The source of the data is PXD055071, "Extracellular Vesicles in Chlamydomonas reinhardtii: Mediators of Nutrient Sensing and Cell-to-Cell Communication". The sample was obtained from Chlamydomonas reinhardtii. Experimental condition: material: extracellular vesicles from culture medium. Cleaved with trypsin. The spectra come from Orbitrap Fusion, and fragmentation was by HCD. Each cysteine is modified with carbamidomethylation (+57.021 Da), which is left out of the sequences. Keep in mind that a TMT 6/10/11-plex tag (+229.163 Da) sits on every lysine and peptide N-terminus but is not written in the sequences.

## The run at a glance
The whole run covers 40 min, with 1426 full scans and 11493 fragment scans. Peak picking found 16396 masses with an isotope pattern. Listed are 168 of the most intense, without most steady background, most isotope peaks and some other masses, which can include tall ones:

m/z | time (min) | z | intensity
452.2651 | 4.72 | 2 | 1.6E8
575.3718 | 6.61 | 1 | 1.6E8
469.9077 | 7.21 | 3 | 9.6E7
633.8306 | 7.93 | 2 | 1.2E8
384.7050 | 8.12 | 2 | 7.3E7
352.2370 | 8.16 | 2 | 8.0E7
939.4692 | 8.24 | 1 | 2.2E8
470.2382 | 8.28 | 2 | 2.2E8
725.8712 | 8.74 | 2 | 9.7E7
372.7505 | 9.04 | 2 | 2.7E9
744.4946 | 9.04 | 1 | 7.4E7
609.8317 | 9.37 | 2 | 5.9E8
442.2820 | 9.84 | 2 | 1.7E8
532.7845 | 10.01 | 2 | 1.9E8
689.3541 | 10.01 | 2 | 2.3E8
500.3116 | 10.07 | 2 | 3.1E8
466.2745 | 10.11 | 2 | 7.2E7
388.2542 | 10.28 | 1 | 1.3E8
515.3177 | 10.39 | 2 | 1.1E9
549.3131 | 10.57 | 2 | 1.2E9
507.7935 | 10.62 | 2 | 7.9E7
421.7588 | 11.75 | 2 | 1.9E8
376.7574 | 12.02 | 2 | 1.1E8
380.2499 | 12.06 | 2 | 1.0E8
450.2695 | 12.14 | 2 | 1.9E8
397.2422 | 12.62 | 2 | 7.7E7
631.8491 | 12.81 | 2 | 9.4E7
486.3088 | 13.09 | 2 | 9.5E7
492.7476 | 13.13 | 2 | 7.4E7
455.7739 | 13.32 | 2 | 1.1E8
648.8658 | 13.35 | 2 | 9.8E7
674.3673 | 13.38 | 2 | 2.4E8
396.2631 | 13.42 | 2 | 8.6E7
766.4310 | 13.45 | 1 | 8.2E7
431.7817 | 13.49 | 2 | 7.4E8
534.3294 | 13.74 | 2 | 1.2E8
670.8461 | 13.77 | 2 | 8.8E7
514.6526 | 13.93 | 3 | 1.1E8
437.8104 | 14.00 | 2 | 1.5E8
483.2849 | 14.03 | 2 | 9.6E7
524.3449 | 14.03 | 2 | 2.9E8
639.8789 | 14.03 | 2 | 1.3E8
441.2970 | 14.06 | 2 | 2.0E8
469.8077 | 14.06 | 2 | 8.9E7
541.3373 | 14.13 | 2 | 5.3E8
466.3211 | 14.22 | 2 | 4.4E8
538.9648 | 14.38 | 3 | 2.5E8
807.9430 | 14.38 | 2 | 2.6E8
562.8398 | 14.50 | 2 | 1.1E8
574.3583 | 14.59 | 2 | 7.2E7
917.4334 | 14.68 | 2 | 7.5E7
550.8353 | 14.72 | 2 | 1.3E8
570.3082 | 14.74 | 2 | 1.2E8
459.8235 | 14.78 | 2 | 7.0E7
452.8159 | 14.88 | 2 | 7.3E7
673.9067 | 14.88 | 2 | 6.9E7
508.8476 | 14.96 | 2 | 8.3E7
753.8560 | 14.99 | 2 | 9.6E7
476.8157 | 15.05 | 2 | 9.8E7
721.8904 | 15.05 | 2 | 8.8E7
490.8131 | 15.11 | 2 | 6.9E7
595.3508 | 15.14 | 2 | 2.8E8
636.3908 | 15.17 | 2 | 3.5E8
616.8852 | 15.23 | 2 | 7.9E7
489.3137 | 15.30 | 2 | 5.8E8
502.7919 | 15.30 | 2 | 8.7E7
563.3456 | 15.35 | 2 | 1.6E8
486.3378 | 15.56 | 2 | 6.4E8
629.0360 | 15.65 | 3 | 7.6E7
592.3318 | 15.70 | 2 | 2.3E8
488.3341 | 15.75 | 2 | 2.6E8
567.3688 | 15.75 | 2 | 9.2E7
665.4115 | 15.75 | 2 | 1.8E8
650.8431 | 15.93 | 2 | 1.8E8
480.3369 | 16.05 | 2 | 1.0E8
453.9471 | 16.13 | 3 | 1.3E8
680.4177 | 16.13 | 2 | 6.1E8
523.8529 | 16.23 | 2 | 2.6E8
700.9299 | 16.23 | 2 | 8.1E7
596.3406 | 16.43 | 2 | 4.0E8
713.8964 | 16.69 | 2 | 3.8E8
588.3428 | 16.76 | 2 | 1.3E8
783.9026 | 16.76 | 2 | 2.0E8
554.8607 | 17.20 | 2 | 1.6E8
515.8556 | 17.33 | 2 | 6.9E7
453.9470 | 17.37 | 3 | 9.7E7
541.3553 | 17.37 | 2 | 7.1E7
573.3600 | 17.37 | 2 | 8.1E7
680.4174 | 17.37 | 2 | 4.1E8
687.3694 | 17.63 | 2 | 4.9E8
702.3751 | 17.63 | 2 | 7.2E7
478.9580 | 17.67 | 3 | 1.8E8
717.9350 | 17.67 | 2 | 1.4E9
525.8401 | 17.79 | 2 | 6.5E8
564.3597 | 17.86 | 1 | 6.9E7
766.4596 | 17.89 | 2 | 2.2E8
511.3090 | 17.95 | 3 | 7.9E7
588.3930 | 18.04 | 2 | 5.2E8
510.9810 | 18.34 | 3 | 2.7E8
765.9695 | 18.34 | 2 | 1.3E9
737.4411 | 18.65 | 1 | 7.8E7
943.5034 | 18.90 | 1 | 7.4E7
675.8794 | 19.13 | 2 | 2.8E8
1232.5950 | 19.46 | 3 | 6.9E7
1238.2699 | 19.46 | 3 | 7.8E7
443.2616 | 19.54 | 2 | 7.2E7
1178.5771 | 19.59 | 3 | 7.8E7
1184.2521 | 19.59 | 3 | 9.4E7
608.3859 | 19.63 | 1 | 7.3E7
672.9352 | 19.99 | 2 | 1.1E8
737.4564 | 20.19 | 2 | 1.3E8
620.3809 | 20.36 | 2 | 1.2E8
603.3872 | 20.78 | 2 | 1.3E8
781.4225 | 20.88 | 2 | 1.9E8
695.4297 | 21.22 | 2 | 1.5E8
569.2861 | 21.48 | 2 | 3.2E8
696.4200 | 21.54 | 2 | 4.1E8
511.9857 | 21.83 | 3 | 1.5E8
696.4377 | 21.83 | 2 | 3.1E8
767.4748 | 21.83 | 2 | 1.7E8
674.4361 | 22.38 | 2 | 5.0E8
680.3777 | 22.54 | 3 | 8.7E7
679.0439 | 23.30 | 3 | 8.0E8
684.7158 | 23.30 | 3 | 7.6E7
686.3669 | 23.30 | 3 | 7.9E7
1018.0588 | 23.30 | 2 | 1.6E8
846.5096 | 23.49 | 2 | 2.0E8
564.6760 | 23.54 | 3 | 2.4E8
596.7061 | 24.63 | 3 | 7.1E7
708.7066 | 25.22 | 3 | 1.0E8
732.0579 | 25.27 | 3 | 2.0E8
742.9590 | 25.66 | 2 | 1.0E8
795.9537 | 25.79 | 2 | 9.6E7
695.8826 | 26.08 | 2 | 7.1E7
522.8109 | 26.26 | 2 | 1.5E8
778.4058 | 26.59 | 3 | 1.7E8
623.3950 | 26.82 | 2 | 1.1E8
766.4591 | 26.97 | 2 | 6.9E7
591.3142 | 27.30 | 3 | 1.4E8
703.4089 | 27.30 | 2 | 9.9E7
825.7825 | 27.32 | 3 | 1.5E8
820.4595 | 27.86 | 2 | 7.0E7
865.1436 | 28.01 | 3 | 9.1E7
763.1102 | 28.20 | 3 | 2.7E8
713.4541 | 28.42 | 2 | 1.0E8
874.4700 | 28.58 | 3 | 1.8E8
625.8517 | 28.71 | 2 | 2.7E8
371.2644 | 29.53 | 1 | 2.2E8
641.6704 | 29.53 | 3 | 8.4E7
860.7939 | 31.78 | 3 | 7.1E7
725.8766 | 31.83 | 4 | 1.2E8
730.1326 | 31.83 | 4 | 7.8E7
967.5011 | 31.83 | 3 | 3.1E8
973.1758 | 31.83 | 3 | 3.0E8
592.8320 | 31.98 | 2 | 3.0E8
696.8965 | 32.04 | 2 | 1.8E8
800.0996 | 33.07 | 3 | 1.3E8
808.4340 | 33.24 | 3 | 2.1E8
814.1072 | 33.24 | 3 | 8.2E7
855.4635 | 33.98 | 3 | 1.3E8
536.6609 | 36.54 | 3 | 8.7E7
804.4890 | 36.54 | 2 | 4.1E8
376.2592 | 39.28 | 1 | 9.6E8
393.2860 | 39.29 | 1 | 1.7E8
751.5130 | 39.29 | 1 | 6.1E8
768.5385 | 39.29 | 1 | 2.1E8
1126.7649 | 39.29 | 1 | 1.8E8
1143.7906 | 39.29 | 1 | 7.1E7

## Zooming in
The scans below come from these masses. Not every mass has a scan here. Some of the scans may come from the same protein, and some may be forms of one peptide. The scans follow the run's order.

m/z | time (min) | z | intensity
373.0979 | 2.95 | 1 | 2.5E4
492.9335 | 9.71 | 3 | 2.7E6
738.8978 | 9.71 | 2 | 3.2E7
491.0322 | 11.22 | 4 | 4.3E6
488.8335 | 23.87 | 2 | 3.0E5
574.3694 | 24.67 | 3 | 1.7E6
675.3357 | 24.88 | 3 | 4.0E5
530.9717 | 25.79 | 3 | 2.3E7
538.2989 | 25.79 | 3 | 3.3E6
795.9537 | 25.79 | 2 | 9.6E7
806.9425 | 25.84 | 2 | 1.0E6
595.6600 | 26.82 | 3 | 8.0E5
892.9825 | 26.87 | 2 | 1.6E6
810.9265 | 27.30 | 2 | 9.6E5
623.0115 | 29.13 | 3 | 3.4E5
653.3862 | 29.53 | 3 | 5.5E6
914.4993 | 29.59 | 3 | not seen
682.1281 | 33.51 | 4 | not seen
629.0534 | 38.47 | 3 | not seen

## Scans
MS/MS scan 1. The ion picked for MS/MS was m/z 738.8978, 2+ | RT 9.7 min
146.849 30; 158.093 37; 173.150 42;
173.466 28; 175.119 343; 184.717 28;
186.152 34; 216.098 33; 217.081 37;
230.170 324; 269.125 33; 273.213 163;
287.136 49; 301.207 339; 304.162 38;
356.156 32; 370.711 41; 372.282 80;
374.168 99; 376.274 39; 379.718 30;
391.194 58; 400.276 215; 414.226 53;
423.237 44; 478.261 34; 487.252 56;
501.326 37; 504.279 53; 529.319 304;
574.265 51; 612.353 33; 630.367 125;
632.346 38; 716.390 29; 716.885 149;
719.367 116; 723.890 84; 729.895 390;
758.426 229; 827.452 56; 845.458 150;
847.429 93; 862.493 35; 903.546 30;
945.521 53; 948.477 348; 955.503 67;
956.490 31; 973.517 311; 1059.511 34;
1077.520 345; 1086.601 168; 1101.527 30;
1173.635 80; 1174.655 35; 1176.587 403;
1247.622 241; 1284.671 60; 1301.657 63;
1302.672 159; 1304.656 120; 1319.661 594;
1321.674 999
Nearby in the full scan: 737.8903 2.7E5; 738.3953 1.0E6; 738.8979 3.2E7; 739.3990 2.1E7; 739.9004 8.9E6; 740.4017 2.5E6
ID: AVETQSQLSER, very strong
From: Uncharacterized protein (CHLRE_07g351050v5, A0A2K3DLC5)
What each peak is:
ion	m/z
y1-NH3	158.09
y1	175.12
QS internal	216.10
SE internal	217.08
cleaved tag	230.17
a1	273.21
y2-NH3	287.14
b1	301.21
y2	304.16
a2	372.28
y3-NH3	374.17
y3	391.19
b2	400.28
y4-NH3	487.25
a3	501.33
y4	504.28
b3	529.32
b4-H2O	612.35
b4	630.37
y6	719.37
precursor-H2O 2+	729.90
b5	758.43
b6-H2O	827.45
b6	845.46
y7	847.43
a7	945.52
y8	948.48
b7-H2O	955.50
b7-NH3	956.49
b7	973.52
y9-H2O	1059.51
y9	1077.52
b8	1086.60
b9	1173.64
y10	1176.59
b10-H2O	1284.67
b10	1302.67

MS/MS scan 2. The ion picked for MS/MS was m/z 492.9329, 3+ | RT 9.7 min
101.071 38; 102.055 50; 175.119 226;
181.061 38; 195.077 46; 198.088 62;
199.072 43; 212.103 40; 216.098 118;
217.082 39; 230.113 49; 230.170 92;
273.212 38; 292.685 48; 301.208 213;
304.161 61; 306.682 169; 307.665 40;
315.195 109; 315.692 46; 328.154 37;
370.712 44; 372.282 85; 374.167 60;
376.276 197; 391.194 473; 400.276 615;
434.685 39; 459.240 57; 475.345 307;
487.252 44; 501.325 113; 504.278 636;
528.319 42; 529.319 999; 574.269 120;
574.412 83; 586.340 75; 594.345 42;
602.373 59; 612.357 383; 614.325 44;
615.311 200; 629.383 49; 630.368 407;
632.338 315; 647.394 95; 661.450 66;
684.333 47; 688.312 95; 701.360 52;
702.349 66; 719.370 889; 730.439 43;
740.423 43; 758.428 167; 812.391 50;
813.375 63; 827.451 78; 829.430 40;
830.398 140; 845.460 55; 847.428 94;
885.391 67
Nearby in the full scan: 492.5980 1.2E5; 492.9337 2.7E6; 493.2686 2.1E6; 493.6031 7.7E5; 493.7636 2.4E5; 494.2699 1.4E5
Same neutral mass as scan 1, at another charge and at about the same time. The peaks in common include scan 1's b5, b6, y1, y2, y3, y4, y6 and y7.
ID: AVETQSQLSER, very strong
From: Uncharacterized protein (CHLRE_07g351050v5, A0A2K3DLC5)
What each peak is:
ion	m/z
imm Q	101.07
imm E	102.06
y1	175.12
QS-H2O internal	198.09
SE-H2O internal	199.07
TQ-H2O internal	212.10
QS internal	216.10
SE internal	217.08
TQ internal	230.11
cleaved tag	230.17
a1	273.21
b1	301.21
y2	304.16
y5-H2O 2+	307.67
a2	372.28
y3-NH3	374.17
y3	391.19
b2	400.28
a3	501.33
y4	504.28
b3	529.32
a4	602.37
b4-H2O	612.36
y5-H2O	614.33
y5-NH3	615.31
b4	630.37
y5	632.34
y6-H2O	701.36
y6-NH3	702.35
y6	719.37
b5	758.43
b6-H2O	827.45
y7-NH3	830.40
b6	845.46
y7	847.43

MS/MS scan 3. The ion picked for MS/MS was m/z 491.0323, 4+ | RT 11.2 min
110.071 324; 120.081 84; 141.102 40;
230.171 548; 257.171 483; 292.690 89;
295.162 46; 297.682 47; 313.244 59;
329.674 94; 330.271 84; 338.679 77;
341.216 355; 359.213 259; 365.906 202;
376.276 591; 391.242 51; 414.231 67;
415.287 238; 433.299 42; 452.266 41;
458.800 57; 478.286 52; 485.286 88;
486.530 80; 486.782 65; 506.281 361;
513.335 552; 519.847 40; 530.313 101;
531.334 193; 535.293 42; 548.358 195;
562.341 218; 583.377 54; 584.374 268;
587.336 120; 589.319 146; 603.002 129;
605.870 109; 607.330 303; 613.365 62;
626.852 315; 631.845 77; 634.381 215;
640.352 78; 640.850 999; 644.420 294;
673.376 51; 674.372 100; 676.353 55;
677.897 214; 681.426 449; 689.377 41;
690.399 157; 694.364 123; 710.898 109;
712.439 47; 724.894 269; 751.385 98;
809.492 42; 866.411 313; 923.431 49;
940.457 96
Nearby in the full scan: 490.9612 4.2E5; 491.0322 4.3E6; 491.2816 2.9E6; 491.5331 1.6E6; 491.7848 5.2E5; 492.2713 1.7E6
ID: EFTSGDGKPAHK, very strong
From: Beta-ureidopropionase (CHLRE_01g022650v5, A8HPY4)
What each peak is:
ion	m/z
imm H	110.07
imm F	120.08
cleaved tag	230.17
y2 2+	257.17
y3 2+	292.69
y4 2+	341.22
b1	359.21
y6 3+	365.91
y1	376.28
GK internal	415.29
y9 3+	452.27
a2	478.29
precursor-H2O 4+	486.53
precursor-NH3 4+	486.78
b2	506.28
y2	513.34
y5 2+	519.85
DGK internal	530.31
y6 2+	548.36
GKPA internal	583.38
y3	584.37
GDGK internal	587.34
b3-H2O	589.32
y7 2+	605.87
b3	607.33
b8-H2O 2+	631.85
y8 2+	634.38
b8 2+	640.85
b4-H2O	676.35
y9 2+	677.90
y4	681.43
b9 2+	689.38
b4	694.36
b10 2+	724.89
b5	751.39
b6	866.41
b7	923.43

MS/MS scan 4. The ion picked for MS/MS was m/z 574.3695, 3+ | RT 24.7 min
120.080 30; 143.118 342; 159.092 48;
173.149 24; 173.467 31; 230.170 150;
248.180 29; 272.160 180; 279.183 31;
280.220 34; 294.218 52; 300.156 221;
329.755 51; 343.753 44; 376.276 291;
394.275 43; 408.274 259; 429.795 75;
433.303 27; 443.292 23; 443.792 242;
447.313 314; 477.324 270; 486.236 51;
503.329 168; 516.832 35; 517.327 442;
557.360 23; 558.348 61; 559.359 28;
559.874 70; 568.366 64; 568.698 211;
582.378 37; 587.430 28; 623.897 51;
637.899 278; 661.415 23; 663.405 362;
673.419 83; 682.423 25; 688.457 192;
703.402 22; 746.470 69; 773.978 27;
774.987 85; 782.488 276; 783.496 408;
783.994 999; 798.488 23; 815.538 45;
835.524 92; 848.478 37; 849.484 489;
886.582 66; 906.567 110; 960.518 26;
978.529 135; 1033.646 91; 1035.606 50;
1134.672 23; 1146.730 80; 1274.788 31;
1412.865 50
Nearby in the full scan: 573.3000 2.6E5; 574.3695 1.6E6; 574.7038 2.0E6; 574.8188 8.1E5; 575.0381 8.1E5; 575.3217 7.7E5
ID: KVEAFLQAK, very strong
From: WW domain-containing protein (CHLRE_10g421950v5, A0A2K3D995)
What each peak is:
ion	m/z
imm F	120.08
cleaved tag	230.17
b1 2+	294.22
VEA internal	300.16
b2 2+	343.75
y1	376.28
b3 2+	408.27
b4 2+	443.79
y2	447.31
b5 2+	517.33
y3-H2O	557.36
y3-NH3	558.35
precursor-H2O 3+	568.37
precursor-NH3 3+	568.70
b1	587.43
b7 2+	637.90
b8 2+	673.42
y4	688.46
b3	815.54
y5	835.52
b4	886.58
y6	906.57
b5	1033.65
y7	1035.61
y8	1134.67
b6	1146.73
b7	1274.79

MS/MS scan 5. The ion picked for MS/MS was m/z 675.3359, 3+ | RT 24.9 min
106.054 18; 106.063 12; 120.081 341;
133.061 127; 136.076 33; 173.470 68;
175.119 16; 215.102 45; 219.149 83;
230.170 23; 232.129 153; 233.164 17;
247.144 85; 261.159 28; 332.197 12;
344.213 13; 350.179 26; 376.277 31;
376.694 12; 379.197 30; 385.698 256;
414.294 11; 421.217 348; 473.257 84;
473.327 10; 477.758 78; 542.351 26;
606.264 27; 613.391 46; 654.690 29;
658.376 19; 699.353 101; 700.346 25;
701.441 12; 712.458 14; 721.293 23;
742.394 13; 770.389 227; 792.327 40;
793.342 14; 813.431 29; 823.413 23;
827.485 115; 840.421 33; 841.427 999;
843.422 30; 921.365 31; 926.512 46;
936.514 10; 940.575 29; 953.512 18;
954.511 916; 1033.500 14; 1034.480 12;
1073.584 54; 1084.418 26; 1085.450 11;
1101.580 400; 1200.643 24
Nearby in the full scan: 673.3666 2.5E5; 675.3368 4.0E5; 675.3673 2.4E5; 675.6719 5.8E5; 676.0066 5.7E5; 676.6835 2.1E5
ID: AIQAVDIYEADGENMR, strong
From: WW domain-containing protein (CHLRE_10g421950v5, A0A2K3D995)
What each peak is:
ion	m/z
imm Y	136.08
y1	175.12
cleaved tag	230.17
b2	414.29
b3	542.35
y5	606.26
b4	613.39
b5	712.46
y6	721.29
y7	792.33
b6	827.49
y8	921.37
b7	940.58
y9	1084.42

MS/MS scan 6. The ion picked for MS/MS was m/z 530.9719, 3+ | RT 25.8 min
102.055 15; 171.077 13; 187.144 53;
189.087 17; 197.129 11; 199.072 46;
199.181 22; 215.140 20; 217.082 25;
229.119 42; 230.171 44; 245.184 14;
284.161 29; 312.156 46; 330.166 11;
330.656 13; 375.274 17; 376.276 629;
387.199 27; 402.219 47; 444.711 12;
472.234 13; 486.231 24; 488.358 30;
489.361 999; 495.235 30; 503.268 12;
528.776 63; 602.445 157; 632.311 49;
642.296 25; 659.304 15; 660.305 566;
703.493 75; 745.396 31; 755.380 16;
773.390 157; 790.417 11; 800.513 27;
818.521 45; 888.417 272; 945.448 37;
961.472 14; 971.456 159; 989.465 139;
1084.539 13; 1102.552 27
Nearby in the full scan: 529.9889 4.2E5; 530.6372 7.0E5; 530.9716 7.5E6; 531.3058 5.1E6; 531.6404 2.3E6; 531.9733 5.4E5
ID: GDEELDTLIK, very strong
From: a variant or close relative of Histone H2A (H2A-II, P50567)
What each peak is:
ion	m/z
imm E	102.06
TL-CO internal	187.14
DT-CO internal	189.09
TL-H2O internal	197.13
DT-H2O internal	199.07
TL internal	215.14
DT internal	217.08
LD internal	229.12
cleaved tag	230.17
y2 2+	245.18
LDT-H2O internal	312.16
LDT internal	330.17
y1	376.28
b2	402.22
y2	489.36
a3	503.27
y3	602.45
a4	632.31
b4-H2O	642.30
b4	660.31
y4	703.49
a5	745.40
b5-H2O	755.38
b5	773.39
y5-H2O	800.51
y5	818.52
b6	888.42
a7	961.47
b7-H2O	971.46
b7	989.47
b8-H2O	1084.54
b8	1102.55

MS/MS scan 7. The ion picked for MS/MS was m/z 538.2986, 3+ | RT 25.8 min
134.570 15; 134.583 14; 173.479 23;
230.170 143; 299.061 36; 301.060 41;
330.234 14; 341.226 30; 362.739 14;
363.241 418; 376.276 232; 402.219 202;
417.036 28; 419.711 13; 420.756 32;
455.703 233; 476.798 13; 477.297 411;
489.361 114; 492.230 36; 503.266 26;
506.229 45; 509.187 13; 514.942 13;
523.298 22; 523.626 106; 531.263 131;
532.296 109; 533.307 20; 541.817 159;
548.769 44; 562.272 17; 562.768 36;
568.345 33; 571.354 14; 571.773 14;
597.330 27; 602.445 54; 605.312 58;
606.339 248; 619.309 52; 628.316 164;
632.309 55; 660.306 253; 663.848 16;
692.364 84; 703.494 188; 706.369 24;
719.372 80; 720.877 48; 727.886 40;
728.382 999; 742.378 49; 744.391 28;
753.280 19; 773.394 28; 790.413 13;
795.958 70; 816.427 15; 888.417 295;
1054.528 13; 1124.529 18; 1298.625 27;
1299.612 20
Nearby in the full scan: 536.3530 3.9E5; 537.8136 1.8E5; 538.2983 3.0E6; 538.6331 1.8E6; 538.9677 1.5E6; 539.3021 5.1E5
Compared with scan 6, this peptide measures about 21.98 Da heavier. Recurring here: that scan's b2, b4, b5, y1, y2, y3 and y4. Shifted by that mass: scan 6's b8 to 1124.53.
ID: GDEELDTLIK with a sodium ion in place of a proton (+21.982 Da) (unlocalised), strong
From: a variant or close relative of Histone H2A (H2A-II, P50567)
What each peak is:
ion	m/z
cleaved tag	230.17
y1	376.28
b2	402.22
y5 2+	420.76
y6 2+	477.30
y2	489.36
a3	503.27
EELD(+21.98) internal	509.19
b3	531.26
precursor-H2O 3+	532.30
y7-NH3 2+	533.31
y7 2+	541.82
y8-H2O 2+	597.33
y3	602.45
y8 2+	606.34
a4	632.31
b4	660.31
y9 2+	663.85
y4	703.49
b5	773.39
b8	1124.53

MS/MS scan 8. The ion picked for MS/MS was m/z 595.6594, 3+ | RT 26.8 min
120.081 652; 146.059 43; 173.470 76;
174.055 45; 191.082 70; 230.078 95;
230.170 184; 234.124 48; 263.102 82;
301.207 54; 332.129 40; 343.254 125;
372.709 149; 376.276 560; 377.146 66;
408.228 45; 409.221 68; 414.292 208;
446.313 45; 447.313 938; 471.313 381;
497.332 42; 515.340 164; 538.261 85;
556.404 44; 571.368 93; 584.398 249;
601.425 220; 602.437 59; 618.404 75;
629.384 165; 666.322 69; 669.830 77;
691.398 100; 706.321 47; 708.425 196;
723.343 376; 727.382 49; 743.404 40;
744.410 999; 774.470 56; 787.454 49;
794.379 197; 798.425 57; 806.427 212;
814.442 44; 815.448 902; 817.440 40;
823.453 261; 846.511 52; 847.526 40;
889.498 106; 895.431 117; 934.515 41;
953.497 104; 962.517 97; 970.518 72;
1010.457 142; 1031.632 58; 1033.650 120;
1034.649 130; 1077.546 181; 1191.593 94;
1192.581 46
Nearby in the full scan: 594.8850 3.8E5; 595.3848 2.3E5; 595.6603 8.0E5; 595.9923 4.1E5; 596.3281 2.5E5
ID: ALTNDAFDNFAK, very strong
From: FAS1 domain-containing protein (CHLRE_17g745097v5, A0A2K3CS22)
What each peak is:
ion	m/z
imm F	120.08
ND internal	230.08
cleaved tag	230.17
FD internal	263.10
b1	301.21
y1	376.28
FDN internal	377.15
b2	414.29
y2	447.31
b3-H2O	497.33
b3	515.34
b4	629.38
y4-NH3	691.40
y4	708.43
b5-NH3	727.38
b5	744.41
a6	787.45
b6-NH3	798.43
y5-NH3	806.43
b6	815.45
y5	823.45
a7	934.52
y6-NH3	953.50
b7	962.52
y6	970.52
b8	1077.55
b9	1191.59

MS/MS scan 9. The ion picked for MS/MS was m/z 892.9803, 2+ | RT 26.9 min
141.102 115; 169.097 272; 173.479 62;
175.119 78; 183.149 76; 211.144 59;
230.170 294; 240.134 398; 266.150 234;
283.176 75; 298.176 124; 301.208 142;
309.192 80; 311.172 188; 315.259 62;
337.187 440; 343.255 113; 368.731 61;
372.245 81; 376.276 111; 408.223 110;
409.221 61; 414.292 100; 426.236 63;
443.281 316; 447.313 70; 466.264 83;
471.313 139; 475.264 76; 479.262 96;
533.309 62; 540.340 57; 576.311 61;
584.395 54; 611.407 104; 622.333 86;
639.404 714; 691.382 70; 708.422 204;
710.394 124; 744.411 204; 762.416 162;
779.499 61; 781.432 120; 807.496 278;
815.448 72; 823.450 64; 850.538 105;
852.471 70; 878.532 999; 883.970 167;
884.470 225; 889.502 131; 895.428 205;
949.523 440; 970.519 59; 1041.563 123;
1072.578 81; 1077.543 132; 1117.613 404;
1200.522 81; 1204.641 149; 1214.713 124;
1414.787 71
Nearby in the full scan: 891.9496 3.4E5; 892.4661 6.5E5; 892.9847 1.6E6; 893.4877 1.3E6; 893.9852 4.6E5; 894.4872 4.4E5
The same neutral mass as scan 8, in a different charge state and at about the same time. Recurring here: that scan's b5, b6, b8, y1, y2, y4, y5 and y6.
ID: ALTNDAFDNFAK, very strong
From: FAS1 domain-containing protein (CHLRE_17g745097v5, A0A2K3CS22)
What each peak is:
ion	m/z
cleaved tag	230.17
b1	301.21
y1	376.28
b2	414.29
y2	447.31
y4	708.42
b5	744.41
b6	815.45
y5	823.45
precursor-H2O 2+	883.97
precursor-NH3 2+	884.47
y6	970.52
y7	1041.56
b8	1077.54

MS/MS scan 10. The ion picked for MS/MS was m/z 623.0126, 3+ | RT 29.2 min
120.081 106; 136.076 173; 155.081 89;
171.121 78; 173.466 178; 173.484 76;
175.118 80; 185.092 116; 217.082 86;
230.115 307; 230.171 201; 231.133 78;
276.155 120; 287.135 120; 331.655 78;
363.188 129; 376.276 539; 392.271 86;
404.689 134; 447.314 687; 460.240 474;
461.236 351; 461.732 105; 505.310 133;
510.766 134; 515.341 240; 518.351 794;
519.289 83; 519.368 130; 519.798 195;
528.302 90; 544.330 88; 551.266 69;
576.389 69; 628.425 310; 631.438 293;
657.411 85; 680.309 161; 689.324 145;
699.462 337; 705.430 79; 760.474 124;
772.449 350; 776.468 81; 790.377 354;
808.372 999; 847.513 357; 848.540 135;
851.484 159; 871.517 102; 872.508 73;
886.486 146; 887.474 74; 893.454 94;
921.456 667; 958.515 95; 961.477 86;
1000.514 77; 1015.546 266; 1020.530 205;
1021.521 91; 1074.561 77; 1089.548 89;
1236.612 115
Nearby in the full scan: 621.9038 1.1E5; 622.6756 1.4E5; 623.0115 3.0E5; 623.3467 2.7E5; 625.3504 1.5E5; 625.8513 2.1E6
ID: M(+31.99)GTEQLVSELAAK, strong
From: Uncharacterized protein (CHLRE_07g351050v5, A0A2K3DLC5)
What each peak is:
ion	m/z
SE internal	217.08
cleaved tag	230.17
y1	376.28
y2	447.31
y3	518.35
b3	551.27
y4	631.44
b4	680.31
y5	760.47
b5	808.37
y6	847.51
b6	921.46
b7	1020.53
b8-H2O	1089.55
b9	1236.61

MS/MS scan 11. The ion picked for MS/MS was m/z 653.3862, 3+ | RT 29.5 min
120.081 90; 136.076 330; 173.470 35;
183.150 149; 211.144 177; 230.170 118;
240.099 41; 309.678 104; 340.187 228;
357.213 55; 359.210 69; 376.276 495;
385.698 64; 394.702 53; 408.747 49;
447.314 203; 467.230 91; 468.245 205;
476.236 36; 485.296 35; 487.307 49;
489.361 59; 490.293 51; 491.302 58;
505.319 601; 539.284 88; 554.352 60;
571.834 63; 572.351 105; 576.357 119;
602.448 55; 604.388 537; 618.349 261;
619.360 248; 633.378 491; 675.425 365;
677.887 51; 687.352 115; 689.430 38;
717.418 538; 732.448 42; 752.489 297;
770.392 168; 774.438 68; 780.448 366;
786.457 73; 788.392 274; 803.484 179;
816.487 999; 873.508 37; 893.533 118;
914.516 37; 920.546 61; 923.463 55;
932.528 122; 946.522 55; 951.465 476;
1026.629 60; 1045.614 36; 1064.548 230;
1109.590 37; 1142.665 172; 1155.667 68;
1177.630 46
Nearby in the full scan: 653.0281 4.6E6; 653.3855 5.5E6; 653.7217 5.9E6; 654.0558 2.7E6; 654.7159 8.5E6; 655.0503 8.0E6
ID: M(+15.99)LQVVPLEQAVEK, very strong
From: WW domain-containing protein (CHLRE_10g421950v5, A0A2K3D995)
What each peak is:
ion	m/z
PL-CO internal	183.15
PL internal	211.14
cleaved tag	230.17
PLE internal	340.19
y1	376.28
PLEQ internal	468.25
y2-H2O	487.31
b2	490.29
y2	505.32
PLEQA internal	539.28
b3-CH4SO	554.35
y8 2+	571.83
y3	604.39
b3	618.35
y4	675.43
b4	717.42
b5-CH4SO	752.49
y5-NH3	786.46
y5	803.48
b5	816.49
y6-H2O	914.52
y6	932.53
b7	1026.63
y7	1045.61
y8	1142.67
b8	1155.67

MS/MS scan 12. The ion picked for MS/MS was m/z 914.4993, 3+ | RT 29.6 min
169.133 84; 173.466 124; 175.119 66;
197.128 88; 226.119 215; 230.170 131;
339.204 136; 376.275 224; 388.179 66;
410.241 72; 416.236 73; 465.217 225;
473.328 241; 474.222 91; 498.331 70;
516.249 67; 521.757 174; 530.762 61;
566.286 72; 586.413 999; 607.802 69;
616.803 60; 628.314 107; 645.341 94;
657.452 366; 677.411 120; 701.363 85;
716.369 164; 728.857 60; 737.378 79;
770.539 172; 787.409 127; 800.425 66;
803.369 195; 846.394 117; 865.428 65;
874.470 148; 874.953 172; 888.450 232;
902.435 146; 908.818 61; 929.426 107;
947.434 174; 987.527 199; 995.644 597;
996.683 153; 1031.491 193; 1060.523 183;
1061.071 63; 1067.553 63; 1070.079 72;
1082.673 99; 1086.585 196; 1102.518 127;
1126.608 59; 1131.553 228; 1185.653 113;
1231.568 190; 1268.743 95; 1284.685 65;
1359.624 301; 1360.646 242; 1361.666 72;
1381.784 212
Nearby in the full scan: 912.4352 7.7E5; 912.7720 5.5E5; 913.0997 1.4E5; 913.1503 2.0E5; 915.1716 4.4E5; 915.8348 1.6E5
ID: GEPDM(+15.99)ATLATQLDASPQLAPIK, very strong
From: FAS1 domain-containing protein (CHLRE_17g745097v5, A0A2K3CS22)
What each peak is:
ion	m/z
cleaved tag	230.17
PQL internal	339.20
y1	376.28
PQLA internal	410.24
b2	416.24
y7 2+	498.33
y3	586.41
b4	628.31
y4	657.45
y5	770.54
b6	846.39
precursor-NH3 3+	908.82
b7-H2O	929.43
b7	947.43
y7	995.64
b8	1060.52
b9-CH4SO	1067.55
y8	1082.67
b9	1131.55
y10	1268.74
b11	1360.65

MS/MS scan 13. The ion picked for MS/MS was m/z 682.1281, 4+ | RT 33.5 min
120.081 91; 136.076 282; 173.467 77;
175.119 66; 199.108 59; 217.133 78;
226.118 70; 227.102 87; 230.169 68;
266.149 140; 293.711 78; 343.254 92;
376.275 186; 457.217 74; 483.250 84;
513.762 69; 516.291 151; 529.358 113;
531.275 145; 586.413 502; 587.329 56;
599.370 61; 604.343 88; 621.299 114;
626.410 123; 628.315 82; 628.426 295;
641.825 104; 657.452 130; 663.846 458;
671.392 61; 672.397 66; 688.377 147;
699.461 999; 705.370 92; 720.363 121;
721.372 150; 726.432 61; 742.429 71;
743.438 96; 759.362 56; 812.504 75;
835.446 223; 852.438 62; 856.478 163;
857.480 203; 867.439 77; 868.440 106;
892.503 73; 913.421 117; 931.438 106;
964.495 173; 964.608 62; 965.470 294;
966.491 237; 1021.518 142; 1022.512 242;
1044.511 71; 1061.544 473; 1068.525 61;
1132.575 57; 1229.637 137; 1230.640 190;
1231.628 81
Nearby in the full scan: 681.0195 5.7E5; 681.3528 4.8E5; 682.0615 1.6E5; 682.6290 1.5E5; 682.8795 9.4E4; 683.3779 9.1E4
Relative to scan 12, the neutral mass is about 15.99 Da lighter. Recurring here: scan 12's b4, y1, y3 and y4. Shifted by that mass: that scan's b7 to 931.44, b8 to 1044.51.
ID: GEPDMATLATQLDASPQLAPIK, strong
From: FAS1 domain-containing protein (CHLRE_17g745097v5, A0A2K3CS22)
What each peak is:
ion	m/z
cleaved tag	230.17
y3 2+	293.71
y1	376.28
y3	586.41
b4	628.32
y4	657.45
b5	759.36
b7-H2O	913.42
b7	931.44
b8	1044.51

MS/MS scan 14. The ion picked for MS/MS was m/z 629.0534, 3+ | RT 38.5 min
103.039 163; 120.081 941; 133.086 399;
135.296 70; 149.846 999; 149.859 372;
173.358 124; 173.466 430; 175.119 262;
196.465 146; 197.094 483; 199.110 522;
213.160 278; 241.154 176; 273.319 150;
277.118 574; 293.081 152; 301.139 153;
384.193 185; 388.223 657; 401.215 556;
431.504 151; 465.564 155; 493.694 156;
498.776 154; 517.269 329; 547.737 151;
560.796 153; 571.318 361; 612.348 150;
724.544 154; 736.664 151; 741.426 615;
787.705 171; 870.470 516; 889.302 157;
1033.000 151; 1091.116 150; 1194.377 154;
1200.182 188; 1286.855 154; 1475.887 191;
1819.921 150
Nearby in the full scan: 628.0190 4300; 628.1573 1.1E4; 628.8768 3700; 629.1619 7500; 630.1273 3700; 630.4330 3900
ID: no reliable match

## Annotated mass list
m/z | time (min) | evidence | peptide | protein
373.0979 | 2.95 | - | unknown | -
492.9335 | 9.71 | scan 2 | AVETQSQLSER | Uncharacterized protein (A0A2K3DLC5)
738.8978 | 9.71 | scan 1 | AVETQSQLSER | Uncharacterized protein (A0A2K3DLC5)
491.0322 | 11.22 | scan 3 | EFTSGDGKPAHK | Beta-ureidopropionase (A8HPY4)
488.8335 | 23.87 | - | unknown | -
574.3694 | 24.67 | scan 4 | KVEAFLQAK | WW domain-containing protein (A0A2K3D995)
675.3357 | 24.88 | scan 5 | AIQAVDIYEADGENMR | WW domain-containing protein (A0A2K3D995)
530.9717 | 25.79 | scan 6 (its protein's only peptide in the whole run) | GDEELDTLIK | a variant or close relative of H2A-II (rests on one peptide)
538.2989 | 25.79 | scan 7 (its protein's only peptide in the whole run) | GDEELDTLIK plus a sodium ion in place of a proton (+21.982 Da), site not determined | a variant or close relative of H2A-II (rests on one peptide)
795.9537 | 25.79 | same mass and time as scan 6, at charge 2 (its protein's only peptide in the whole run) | GDEELDTLIK | a variant or close relative of H2A-II (rests on one peptide)
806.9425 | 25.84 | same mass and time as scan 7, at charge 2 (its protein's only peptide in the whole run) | GDEELDTLIK, carrying a sodium ion in place of a proton (+21.982 Da) at an undetermined site | a variant or close relative of H2A-II (rests on one peptide)
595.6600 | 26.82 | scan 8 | ALTNDAFDNFAK | FAS1 domain-containing protein (A0A2K3CS22)
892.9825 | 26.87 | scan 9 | ALTNDAFDNFAK | FAS1 domain-containing protein (A0A2K3CS22)
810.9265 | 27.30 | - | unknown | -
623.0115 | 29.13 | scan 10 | M(+31.99)GTEQLVSELAAK | Uncharacterized protein (A0A2K3DLC5)
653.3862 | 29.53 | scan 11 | M(+15.99)LQVVPLEQAVEK | WW domain-containing protein (A0A2K3D995)
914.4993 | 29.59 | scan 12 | GEPDM(+15.99)ATLATQLDASPQLAPIK | FAS1 domain-containing protein (A0A2K3CS22)
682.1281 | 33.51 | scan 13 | GEPDMATLATQLDASPQLAPIK | FAS1 domain-containing protein (A0A2K3CS22)
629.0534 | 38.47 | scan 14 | unknown | -

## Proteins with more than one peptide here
- Scans 1, 2 and 10: 2 peptides of Uncharacterized protein (CHLRE_07g351050v5, A0A2K3DLC5). These scans cover residues 400-410 and 426-438 of its 592 residues.
- Scans 4, 5 and 11: 3 peptides of WW domain-containing protein (CHLRE_10g421950v5, A0A2K3D995). These scans cover residues 595-603, 641-653 and 727-742 of its 755 residues.
- Scans 8, 9, 12 and 13: 2 peptides of FAS1 domain-containing protein (CHLRE_17g745097v5, A0A2K3CS22). These scans cover residues 452-463 and 580-601 of its 904 residues.